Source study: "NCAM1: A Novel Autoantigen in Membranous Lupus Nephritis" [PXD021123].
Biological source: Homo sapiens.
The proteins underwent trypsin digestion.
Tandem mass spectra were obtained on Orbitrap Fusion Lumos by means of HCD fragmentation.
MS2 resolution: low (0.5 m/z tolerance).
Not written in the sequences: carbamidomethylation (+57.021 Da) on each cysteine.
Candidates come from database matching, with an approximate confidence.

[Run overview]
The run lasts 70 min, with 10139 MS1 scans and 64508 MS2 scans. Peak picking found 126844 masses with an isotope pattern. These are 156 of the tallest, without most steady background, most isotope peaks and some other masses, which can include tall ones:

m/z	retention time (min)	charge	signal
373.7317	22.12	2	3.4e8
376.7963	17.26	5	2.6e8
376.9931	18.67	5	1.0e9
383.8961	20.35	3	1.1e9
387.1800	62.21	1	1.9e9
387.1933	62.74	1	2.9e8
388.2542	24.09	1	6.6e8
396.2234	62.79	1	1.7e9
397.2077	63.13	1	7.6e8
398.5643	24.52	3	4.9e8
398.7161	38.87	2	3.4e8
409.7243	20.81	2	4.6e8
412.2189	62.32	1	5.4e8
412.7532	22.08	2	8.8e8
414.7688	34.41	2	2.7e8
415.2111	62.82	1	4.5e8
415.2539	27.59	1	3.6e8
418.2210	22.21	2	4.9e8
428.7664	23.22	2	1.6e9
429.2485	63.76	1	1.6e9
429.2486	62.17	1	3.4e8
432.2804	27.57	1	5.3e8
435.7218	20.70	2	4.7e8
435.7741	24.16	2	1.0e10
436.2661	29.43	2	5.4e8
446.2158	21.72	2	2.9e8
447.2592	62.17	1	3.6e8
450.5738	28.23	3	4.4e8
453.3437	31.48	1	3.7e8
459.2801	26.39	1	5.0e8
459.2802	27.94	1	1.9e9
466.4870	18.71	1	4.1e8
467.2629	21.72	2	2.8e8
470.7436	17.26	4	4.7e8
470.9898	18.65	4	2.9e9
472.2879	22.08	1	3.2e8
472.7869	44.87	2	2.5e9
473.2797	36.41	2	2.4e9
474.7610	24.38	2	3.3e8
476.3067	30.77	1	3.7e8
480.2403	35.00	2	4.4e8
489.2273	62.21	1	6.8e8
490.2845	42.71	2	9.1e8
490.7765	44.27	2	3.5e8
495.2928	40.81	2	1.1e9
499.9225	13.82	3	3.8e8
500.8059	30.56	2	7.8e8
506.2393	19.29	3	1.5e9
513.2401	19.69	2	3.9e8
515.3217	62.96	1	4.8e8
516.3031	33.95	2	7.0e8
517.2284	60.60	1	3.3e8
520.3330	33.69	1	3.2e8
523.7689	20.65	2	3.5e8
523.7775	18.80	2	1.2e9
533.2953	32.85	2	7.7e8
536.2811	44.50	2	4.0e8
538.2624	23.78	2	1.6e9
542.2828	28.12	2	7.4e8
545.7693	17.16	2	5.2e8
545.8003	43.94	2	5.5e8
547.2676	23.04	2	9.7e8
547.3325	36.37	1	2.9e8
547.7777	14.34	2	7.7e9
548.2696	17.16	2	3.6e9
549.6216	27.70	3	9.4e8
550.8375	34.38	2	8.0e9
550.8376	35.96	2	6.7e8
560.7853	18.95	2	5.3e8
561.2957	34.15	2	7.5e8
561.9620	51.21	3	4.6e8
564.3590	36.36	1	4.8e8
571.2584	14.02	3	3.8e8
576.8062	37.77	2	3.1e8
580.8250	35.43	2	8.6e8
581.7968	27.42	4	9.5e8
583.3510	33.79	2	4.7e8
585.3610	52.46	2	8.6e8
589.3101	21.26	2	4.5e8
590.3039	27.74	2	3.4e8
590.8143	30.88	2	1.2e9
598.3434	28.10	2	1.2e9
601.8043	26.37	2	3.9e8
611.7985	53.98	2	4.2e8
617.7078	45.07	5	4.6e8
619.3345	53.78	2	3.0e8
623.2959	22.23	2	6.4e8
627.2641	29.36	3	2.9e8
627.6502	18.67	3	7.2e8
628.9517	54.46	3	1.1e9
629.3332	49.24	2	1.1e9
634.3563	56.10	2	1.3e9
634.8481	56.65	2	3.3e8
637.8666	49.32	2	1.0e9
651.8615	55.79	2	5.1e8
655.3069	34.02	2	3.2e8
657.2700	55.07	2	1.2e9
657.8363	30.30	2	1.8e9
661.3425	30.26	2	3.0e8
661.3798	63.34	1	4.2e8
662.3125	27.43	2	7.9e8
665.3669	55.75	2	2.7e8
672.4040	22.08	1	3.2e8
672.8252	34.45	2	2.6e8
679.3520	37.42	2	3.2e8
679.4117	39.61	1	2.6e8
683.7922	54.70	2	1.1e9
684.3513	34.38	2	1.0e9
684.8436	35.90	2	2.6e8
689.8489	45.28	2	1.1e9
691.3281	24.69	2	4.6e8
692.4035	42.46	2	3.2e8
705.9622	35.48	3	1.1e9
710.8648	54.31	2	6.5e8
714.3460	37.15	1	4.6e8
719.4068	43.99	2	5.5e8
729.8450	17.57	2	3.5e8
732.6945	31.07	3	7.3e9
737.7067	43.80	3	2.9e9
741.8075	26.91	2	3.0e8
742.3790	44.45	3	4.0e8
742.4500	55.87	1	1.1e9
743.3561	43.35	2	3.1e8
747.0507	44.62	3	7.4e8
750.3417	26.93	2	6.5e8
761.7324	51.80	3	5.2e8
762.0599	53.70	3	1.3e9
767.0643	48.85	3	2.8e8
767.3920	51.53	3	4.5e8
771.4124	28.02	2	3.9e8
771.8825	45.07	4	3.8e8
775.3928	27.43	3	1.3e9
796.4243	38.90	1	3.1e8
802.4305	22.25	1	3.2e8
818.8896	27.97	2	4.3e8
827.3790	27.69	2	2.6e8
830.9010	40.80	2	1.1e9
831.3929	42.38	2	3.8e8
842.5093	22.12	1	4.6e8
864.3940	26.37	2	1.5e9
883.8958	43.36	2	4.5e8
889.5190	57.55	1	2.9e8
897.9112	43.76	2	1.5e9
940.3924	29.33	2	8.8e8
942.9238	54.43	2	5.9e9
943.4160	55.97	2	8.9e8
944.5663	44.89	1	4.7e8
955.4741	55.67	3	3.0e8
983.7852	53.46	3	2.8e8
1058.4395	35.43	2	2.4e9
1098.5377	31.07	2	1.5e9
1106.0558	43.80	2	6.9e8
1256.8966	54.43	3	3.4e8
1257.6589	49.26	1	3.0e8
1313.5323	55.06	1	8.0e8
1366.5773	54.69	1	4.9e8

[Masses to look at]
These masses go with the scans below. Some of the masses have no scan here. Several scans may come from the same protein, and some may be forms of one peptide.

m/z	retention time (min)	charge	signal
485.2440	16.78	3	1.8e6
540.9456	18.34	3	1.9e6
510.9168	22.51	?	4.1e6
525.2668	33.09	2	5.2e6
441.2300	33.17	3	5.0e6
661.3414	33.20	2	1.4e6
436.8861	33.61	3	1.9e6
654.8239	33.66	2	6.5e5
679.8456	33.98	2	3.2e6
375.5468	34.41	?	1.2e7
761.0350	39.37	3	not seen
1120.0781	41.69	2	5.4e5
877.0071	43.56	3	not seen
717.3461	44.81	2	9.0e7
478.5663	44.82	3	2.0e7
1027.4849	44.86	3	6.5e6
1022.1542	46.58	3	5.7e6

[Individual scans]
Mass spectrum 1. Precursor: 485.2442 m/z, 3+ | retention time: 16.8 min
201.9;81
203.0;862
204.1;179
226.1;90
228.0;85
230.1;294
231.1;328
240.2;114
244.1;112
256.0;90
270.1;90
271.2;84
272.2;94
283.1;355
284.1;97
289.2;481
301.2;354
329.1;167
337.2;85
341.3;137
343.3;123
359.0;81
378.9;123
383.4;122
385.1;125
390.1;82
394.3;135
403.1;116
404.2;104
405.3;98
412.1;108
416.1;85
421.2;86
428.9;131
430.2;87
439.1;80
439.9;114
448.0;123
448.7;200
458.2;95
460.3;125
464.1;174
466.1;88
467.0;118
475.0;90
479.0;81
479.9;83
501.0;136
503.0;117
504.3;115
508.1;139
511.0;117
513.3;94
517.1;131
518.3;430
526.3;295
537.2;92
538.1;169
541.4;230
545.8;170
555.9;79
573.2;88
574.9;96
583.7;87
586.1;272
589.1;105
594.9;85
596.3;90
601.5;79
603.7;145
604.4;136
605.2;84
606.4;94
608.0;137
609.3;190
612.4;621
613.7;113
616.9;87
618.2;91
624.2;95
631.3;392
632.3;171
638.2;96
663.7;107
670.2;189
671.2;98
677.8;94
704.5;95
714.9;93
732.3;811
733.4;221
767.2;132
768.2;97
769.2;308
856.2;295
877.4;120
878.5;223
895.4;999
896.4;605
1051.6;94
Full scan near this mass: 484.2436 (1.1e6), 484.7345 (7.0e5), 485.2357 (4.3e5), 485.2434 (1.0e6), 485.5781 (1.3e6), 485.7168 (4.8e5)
Annotation:
289.2  y2 +K[Methyl]K
404.2  y3 +D
518.3  y4 +N
631.3  y5 +L
732.3  y6 +T
895.4  y7 +Y
1051.6  y9 +GV
612.4  y11++ +GD
231.1  b2 +TE
403.1  b4 +GD
412.1  b8++
385.1  b4-H2O
203.0  a2
583.7  y10++ or b11++
632.3  y5 isotope
733.4  y6 isotope
896.4  y7 isotope
Possible identities: {"TEGDGVYTLNDK[Methyl]K": "more likely than not", "TEGDGVYTLNDKK[Methyl]": "less likely"}

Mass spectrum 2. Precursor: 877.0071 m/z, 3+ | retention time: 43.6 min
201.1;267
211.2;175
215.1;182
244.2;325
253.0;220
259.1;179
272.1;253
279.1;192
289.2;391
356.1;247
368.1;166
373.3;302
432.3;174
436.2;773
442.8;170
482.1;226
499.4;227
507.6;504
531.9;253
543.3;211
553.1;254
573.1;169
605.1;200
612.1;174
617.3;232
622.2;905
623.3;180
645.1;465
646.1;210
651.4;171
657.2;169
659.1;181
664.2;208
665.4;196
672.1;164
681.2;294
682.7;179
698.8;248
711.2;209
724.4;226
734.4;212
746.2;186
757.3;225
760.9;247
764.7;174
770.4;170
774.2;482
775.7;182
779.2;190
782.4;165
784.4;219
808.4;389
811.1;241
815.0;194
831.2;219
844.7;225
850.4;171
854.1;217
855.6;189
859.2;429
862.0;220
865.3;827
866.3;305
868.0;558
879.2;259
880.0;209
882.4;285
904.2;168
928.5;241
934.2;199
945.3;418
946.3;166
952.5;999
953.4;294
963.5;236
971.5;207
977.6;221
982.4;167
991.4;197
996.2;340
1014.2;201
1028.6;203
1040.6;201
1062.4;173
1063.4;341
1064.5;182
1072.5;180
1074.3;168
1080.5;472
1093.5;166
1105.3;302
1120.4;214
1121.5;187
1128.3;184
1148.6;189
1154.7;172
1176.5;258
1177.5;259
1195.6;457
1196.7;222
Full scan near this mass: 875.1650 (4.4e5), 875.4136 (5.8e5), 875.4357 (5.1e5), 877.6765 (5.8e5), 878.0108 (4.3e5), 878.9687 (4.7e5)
Annotation:
289.2  y2 +NR
436.2  y3 +F
622.2  y4 +W
808.4  y5 +W
865.3  y6 +G
952.5  y7 +S
1080.5  y8 +Q
1195.6  y9 +D
928.5  y15++
253.0  b2 +DH
368.1  b3 +D
482.1  b4 +N
645.1  b5 +Y
774.2  b6 +E
831.2  b7 +G
945.3  b8 +N
1105.3  b9 +C
553.1  b9++
1176.5  b10 +A
272.1  y2-NH3
1062.4  y8-H2O
1177.5  y9-H2O
746.2  a6
623.3  y4 isotope
646.1  b5 isotope
866.3  y6 isotope
946.3  b8 isotope
953.4  y7 isotope
1196.7  y9 isotope
Possible identities: {"DHDNYEGNCAEEDQSGWWFNR": "almost certain"}

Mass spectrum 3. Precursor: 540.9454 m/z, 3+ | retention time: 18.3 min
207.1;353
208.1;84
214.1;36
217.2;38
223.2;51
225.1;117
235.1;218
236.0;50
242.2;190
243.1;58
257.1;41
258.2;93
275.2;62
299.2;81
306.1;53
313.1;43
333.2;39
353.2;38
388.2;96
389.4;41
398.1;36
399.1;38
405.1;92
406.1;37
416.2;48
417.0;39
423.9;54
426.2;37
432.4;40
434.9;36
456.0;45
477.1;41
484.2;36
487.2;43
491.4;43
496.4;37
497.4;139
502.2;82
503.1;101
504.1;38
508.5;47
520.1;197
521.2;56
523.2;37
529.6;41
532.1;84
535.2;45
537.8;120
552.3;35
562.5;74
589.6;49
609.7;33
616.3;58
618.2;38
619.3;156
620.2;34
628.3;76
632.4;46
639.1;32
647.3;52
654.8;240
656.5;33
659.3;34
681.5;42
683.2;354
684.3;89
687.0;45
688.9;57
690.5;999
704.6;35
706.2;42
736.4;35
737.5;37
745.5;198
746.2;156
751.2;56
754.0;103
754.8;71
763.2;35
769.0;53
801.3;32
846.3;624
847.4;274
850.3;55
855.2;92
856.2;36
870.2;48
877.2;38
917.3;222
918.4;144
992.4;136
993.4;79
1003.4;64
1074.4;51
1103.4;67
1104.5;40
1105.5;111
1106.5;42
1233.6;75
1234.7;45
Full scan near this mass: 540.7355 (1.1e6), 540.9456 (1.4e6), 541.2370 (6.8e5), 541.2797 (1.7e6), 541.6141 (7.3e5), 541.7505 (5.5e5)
Annotation: -
Possible identities: unassigned

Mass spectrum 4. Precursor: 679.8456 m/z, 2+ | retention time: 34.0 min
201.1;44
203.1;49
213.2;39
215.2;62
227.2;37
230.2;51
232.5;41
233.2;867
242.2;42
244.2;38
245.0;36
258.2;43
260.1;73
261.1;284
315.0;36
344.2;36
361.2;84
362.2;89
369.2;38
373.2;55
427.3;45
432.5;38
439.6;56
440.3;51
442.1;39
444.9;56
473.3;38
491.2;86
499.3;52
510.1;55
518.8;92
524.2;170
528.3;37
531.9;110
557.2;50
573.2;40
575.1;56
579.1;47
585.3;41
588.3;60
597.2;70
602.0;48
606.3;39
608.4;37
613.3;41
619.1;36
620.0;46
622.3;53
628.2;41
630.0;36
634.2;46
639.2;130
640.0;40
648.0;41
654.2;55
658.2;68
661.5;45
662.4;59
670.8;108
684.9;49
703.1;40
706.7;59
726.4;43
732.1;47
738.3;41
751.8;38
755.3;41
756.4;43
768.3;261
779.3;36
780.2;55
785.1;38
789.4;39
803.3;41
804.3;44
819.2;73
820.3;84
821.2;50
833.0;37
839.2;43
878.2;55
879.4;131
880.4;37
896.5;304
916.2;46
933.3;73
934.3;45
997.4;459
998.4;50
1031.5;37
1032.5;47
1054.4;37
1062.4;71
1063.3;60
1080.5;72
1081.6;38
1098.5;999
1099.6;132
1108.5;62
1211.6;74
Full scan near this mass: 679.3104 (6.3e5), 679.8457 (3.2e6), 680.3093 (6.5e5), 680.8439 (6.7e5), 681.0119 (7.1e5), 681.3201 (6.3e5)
Annotation:
260.1  y2 +LK
361.2  y3 +T
524.2  y4 +Y
639.2  y5 +D
768.3  y6 +E
896.5  y7 +Q
997.4  y8 +T
1098.5  y9 +T
1211.6  y10 +L
261.1  b2 +FL
362.2  b3 +T
242.2  y2-H2O
879.4  y7-NH3
1080.5  y9-H2O
233.2  a2
670.8  parent-H2O++
640.0  y5 isotope
880.4  y7-NH3 isotope
1099.6  y9 isotope
Possible identities: {"FLTTQEDYTLK": "almost certain"}

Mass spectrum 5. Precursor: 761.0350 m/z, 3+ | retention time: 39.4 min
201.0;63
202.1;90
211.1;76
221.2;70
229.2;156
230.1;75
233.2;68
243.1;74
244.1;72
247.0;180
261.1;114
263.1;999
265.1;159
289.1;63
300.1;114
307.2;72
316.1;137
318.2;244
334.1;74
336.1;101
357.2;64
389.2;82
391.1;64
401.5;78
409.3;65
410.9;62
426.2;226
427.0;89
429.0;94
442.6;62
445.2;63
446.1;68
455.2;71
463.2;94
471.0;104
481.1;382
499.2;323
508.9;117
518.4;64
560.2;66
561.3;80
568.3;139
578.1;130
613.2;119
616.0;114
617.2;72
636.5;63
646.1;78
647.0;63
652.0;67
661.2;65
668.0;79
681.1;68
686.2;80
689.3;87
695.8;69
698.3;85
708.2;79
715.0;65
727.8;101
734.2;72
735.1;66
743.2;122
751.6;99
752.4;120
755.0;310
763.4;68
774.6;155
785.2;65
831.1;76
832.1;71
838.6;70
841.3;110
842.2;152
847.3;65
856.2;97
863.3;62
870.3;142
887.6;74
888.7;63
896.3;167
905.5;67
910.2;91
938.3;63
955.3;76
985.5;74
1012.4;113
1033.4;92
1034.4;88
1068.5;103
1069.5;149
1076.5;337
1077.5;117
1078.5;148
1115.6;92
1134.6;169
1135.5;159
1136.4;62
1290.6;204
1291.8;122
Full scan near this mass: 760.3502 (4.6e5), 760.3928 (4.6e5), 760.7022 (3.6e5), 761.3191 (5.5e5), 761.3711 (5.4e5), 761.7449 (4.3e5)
Annotation: -
Possible identities: unidentified

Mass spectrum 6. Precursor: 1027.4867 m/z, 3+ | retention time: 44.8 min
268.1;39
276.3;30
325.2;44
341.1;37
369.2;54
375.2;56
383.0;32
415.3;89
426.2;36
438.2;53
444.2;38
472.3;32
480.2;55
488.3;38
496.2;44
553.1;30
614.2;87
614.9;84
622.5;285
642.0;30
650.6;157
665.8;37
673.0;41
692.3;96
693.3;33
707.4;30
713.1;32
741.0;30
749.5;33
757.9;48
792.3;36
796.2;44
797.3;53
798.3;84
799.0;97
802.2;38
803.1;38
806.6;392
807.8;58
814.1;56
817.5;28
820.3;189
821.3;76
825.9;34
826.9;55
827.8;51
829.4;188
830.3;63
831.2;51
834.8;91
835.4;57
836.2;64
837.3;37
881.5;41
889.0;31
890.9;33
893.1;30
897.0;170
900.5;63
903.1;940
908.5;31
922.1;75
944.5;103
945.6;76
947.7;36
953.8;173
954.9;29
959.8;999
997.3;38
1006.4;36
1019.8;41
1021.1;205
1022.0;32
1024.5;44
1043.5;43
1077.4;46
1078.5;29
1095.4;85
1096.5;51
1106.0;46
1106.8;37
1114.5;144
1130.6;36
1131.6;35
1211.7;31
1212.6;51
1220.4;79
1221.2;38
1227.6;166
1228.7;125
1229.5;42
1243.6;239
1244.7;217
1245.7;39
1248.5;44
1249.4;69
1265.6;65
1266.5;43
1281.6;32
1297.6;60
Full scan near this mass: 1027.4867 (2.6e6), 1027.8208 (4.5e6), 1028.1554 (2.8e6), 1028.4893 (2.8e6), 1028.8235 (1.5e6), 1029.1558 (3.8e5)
Annotation:
692.3  y6
829.4  y7 +H
415.3  y7++
944.5  y8 +D
1043.5  y9 +V
1130.6  y10 +S
1243.6  y11 +P[Oxidation]
622.5  y11++
806.6  y15++
834.8  y16++ +G
1114.5  y22++
903.1  y27+++
959.8  y29+++ +P[Oxidation]G
1024.5  b11
1281.6  b14 +P[Oxidation]GS
1006.4  b11-H2O
614.2  a7
693.3  y6 isotope
830.3  y7 isotope
945.6  y8 isotope
1244.7  y11 isotope
Possible identities: {"GFP[Oxidation]GP[Oxidation]PGPDGLP[Oxidation]GSMGPP[Oxidation]GTP[Oxidation]SVDHGFLVTR": "about even", "GFP[Oxidation]GPP[Oxidation]GPDGLP[Oxidation]GSMGP[Oxidation]PGTP[Oxidation]SVDHGFLVTR": "less likely", "GFP[Oxidation]GP[Oxidation]PGPDGLP[Oxidation]GSMGP[Oxidation]P[Oxidation]GTPSVDHGFLVTR": "less likely"}

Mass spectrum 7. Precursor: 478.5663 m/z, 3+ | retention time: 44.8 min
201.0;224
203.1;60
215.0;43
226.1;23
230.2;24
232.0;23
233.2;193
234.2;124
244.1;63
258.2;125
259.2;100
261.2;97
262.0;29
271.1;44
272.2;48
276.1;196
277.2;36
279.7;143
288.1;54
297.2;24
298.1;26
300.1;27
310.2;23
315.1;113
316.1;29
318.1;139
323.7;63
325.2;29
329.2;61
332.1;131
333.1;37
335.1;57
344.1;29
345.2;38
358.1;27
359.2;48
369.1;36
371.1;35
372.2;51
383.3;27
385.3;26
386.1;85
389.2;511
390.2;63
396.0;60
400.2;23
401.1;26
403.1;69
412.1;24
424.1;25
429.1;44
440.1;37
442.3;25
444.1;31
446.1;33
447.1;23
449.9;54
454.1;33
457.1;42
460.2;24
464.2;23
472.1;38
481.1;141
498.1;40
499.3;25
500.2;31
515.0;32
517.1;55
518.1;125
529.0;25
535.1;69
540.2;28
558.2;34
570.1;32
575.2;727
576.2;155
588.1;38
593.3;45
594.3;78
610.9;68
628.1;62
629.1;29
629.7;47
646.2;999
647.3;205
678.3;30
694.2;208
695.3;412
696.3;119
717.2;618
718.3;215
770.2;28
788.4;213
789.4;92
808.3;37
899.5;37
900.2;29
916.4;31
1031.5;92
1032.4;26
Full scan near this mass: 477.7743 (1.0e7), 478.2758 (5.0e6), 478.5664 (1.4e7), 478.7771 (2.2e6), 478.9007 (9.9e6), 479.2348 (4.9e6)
Annotation:
276.1  y2 +TR
389.2  y3 +L
575.2  y4 +W
788.4  y7 +AAA
916.4  y8 +Q
1031.5  y9 +D
201.0  b2 +AE
332.1  b3 +M
403.1  b4 +A
518.1  b5 +D
258.2  y2-H2O
646.2  y5 or b6
717.2  b7 or y6
390.2  y3 isotope
576.2  y4 isotope
789.4  y7 isotope
1032.4  y9 isotope
Possible identities: {"AEMADQAAAWLTR": "almost certain"}

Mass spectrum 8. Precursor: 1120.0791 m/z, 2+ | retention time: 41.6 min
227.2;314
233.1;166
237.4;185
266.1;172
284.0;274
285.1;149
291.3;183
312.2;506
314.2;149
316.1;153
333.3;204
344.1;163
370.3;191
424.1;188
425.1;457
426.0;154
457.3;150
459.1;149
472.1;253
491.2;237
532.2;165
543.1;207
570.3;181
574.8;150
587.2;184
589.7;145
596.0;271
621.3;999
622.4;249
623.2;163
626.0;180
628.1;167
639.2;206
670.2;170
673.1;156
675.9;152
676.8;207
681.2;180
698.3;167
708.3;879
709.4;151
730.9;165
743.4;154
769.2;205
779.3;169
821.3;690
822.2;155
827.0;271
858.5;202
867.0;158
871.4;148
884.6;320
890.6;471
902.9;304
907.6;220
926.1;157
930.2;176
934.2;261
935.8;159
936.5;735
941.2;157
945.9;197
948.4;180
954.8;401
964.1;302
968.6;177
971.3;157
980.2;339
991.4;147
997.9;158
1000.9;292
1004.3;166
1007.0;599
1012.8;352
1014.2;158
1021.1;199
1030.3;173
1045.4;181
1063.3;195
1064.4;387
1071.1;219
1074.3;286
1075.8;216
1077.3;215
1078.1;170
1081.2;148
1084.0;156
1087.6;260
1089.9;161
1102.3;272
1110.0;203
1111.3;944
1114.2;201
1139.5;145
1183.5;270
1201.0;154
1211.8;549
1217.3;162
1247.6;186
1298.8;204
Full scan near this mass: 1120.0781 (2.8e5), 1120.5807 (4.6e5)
Annotation:
312.2  y2 +HR
425.1  y3 +I
621.3  y5 +PV
708.3  y6 +S
821.3  y7 +L
936.5  y8 +D
1064.4  y9 +Q
1211.8  y10 +F
1298.8  y11 +S
1007.0  y18++
227.2  b2 +LL
314.2  b3 +S
570.3  b5 +QQ
698.3  b6 +Q
769.2  b7 +A
884.6  b8 +D
424.1  b4-H2O
681.2  b6-NH3
1111.3  parent-H2O++
426.0  y3 isotope
622.4  y5 isotope
709.4  y6 isotope
822.2  y7 isotope
Possible identities: {"LLSQQQADGSFQDLSPVIHR": "almost certain"}

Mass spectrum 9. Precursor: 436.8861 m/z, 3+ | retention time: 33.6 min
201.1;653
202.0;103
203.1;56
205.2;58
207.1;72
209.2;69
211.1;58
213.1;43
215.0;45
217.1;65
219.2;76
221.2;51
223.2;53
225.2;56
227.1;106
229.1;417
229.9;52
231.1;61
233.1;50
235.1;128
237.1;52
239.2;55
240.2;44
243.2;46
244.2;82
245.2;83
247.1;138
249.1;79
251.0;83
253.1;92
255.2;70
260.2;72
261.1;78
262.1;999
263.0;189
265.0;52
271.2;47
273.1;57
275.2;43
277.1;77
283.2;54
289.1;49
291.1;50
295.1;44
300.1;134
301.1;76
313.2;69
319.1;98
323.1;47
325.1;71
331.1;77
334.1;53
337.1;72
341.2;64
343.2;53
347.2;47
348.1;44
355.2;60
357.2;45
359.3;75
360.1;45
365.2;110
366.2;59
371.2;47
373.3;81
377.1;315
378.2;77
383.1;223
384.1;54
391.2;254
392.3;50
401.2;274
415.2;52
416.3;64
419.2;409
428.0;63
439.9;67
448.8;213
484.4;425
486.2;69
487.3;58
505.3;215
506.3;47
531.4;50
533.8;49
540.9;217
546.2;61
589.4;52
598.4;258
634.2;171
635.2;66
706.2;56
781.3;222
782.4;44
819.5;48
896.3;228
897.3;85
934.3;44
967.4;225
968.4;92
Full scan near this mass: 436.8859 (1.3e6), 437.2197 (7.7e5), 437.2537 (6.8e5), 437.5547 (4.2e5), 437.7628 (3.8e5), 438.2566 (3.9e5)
Annotation:
262.1  y2 +SR
377.1  y3 +N[Deamidated]
505.3  y4 +K
253.1  y4++
634.2  y5 +E
781.3  y6 +F
391.2  y6++
896.3  y7 +D
448.8  y7++
967.4  y8 +A
484.4  y8++
540.9  y9++ +L
598.4  y10++ +D
229.1  b2 +ID
211.1  b2-H2O
201.1  a2
244.2  y2-H2O or y4-H2O++
378.2  y3 isotope
506.3  y4 isotope
635.2  y5 isotope
782.4  y6 isotope
897.3  y7 isotope
968.4  y8 isotope
Possible identities: {"IDLADFEKN[Deamidated]SR": "almost certain"}

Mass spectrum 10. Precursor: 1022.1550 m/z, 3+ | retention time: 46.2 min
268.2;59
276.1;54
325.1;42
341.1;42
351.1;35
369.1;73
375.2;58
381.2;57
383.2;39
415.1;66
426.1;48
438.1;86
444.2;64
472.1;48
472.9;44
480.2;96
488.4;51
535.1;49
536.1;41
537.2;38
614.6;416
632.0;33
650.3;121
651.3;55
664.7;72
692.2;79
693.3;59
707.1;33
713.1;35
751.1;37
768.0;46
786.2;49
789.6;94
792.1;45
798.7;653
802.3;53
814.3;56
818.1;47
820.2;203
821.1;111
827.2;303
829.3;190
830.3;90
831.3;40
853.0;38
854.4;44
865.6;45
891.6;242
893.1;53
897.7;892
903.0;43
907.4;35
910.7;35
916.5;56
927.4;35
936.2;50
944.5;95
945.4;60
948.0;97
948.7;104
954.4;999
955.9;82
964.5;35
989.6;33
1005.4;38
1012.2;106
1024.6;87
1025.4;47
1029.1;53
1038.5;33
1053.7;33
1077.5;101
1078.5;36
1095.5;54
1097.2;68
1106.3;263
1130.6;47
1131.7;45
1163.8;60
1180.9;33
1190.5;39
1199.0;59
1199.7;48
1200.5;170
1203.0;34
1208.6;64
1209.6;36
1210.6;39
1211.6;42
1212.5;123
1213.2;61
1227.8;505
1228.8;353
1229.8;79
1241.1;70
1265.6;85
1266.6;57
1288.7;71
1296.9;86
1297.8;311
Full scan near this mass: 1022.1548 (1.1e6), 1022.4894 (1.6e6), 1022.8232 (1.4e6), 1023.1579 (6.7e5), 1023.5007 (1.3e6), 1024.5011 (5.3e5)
Annotation:
276.1  y2 +TR
488.4  y4 +LV
829.3  y7 +HGF
944.5  y8 +D
1130.6  y10 +SV
1227.8  y11 +P
614.6  y11++
798.7  y15++
827.2  y16++ +G
1077.5  y21++
1106.3  y22++ +G
1212.5  y24++ +PD
1296.9  y26++ +P[Oxidation]G
897.7  y27+++ +P
954.4  y29+++ +P[Oxidation]G
472.1  b5
854.4  b9
1024.6  b11 +GL
1265.6  b14 +PGS
789.6  y15-H2O++
891.6  y17-H2O++ or y27-H2O+++
830.3  y7 isotope
945.4  y8 isotope
1025.4  b11 isotope
1228.8  y11 isotope
1266.6  b14 isotope
Possible identities: {"GFP[Oxidation]GPP[Oxidation]GPDGLPGSM[Oxidation]GP[Oxidation]PGTPSVDHGFLVTR": "about even", "GFPGP[Oxidation]P[Oxidation]GPDGLPGSM[Oxidation]GP[Oxidation]PGTPSVDHGFLVTR": "less likely", "GFP[Oxidation]GP[Oxidation]PGPDGLP[Oxidation]GSMGP[Oxidation]PGTPSVDHGFLVTR": "less likely", "GFP[Oxidation]GP[Oxidation]PGPDGLPGSM[Oxidation]GPP[Oxidation]GTPSVDHGFLVTR": "less likely"}

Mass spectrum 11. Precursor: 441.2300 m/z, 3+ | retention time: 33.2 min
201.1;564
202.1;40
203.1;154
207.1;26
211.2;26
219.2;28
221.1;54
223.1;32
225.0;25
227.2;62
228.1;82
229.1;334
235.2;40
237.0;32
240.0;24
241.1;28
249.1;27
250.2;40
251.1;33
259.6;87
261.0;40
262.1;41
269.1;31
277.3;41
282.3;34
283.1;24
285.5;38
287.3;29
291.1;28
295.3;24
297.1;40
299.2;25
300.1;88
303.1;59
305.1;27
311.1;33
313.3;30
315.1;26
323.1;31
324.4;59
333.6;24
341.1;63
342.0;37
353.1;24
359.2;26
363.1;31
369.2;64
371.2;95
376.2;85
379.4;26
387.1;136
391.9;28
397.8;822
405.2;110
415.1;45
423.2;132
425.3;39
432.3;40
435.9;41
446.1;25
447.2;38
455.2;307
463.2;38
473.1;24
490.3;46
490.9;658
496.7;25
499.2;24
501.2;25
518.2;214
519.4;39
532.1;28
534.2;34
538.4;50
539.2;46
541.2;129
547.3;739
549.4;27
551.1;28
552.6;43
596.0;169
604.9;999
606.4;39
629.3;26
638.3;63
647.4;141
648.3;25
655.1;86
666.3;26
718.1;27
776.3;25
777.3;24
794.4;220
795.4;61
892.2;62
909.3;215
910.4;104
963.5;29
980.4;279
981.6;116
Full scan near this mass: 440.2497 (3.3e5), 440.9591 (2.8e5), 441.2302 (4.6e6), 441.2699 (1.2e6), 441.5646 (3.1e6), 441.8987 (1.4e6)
Against scan 9, this peptide measures about 13.03 Da heavier. Shared peaks include scan 9's b2 and y2. Shifted by that mass, divided by the ion's charge: that scan's y4 to 518.2, y5 to 647.4, y6 to 794.4, y6++ to 397.8, y7 to 909.3.
Annotation:
262.1  y2 +SR
376.2  y3 +N
518.2  y4 +K[Methyl]
647.4  y5 +E
794.4  y6 +F
397.8  y6++
909.3  y7 +D
455.2  y7++
980.4  y8 +A
490.9  y8++
547.3  y9++ +L
604.9  y10++ +D
229.1  b2 +ID
201.1  a2
259.6  y4++ or y6-H2O+++
519.4  y4 isotope
648.3  y5 isotope
795.4  y6 isotope
910.4  y7 isotope
981.6  y8 isotope
Possible identities: {"IDLADFEK[Methyl]NSR": "highly likely"}

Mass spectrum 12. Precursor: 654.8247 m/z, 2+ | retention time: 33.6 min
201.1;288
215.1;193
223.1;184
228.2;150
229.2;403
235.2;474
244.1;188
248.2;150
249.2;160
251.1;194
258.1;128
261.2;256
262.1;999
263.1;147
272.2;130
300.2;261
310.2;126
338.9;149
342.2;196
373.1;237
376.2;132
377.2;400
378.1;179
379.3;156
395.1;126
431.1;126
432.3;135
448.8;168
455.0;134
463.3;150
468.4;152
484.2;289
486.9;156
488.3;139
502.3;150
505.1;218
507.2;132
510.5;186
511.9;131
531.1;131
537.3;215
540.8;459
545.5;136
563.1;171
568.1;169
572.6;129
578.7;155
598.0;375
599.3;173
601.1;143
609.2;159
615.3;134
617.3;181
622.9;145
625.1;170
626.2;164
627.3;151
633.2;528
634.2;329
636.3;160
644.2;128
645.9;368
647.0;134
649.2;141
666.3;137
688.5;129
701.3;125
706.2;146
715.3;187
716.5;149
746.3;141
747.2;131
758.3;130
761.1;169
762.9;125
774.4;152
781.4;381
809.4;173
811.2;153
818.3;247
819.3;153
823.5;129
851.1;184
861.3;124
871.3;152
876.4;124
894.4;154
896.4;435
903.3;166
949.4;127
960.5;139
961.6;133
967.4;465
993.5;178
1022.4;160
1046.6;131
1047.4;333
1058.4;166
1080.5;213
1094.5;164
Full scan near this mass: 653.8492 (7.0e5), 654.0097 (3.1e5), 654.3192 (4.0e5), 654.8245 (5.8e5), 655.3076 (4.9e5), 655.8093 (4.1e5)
Same neutral mass as scan 9, in a different charge state and at about the same time. Shared peaks include that scan's y2, y3, y4, y6, y7, y7++, y8 and y9++.
Annotation:
262.1  y2 +SR
377.2  y3 +N[Deamidated]
505.1  y4 +K
781.4  y6 +FE
896.4  y7 +D
448.8  y7++
967.4  y8 +A
1080.5  y9 +L
540.8  y9++
229.2  b2 +ID
342.2  b3 +L
1047.4  b9
244.1  y2-H2O
617.3  y5-NH3
201.1  a2
645.9  parent-H2O++
Possible identities: {"IDLADFEKN[Deamidated]SR": "almost certain"}

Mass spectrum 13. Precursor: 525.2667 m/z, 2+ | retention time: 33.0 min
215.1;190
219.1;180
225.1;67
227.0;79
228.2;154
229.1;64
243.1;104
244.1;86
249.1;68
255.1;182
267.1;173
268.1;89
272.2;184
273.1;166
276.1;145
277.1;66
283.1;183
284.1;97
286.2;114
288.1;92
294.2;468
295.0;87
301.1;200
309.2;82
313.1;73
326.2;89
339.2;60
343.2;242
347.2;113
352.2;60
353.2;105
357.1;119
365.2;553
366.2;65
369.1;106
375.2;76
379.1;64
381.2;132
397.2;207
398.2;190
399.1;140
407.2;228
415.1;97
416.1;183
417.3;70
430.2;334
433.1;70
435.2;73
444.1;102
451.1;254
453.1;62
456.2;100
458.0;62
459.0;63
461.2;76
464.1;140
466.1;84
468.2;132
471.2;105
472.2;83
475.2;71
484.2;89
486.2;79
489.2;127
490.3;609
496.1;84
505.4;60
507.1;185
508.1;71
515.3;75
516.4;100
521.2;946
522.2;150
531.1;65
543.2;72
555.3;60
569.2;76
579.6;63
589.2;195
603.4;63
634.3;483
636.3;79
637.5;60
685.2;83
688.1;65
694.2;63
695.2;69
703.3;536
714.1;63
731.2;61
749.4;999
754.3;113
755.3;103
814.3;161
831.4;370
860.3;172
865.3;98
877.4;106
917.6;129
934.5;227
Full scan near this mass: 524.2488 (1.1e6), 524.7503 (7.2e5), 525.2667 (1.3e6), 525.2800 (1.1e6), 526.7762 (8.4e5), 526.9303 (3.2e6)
Annotation: -
Possible identities: no reliable match

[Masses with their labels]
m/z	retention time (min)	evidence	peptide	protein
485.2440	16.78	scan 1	TEGDGVYTLNDK[Methyl]K (site uncertain)	HP (or a close relative)
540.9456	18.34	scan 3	no label	-
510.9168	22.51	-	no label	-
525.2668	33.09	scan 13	no label	-
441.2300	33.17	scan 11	IDLADFEK[Methyl]NSR	FGL1
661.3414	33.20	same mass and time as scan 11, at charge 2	IDLADFEK[Methyl]NSR	FGL1
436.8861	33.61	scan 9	IDLADFEKN[Deamidated]SR	FGL1
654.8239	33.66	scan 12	IDLADFEKN[Deamidated]SR	FGL1
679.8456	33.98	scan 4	FLTTQEDYTLK	FGL1
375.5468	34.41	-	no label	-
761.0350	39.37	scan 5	no label	-
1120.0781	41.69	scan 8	LLSQQQADGSFQDLSPVIHR	C4B
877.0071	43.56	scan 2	DHDNYEGNCAEEDQSGWWFNR	FGL1
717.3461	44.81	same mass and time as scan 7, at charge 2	AEMADQAAAWLTR	C4B
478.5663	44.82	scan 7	AEMADQAAAWLTR	C4B
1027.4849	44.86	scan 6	GFP[Oxidation]GP[Oxidation]PGPDGLP[Oxidation]GSMGPP[Oxidation]GTP[Oxidation]SVDHGFLVTR (only a guess)	COL4A1, if the peptide is right
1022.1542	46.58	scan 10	GFP[Oxidation]GPP[Oxidation]GPDGLPGSM[Oxidation]GP[Oxidation]PGTPSVDHGFLVTR (only a guess)	COL4A1, if the peptide is right

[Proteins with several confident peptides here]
- Scans 2, 4, 9, 11 and 12: 3 peptides of Fibrinogen-like protein 1 (FGL1, Q08830). These scans cover residues 163-184 and 240-260 of its 312 residues.
- Scans 7 and 8: 2 peptides of Complement C4-B (C4B, P0C0L5). These scans cover residues 1107-1126 and 1279-1291 of its 1744 residues.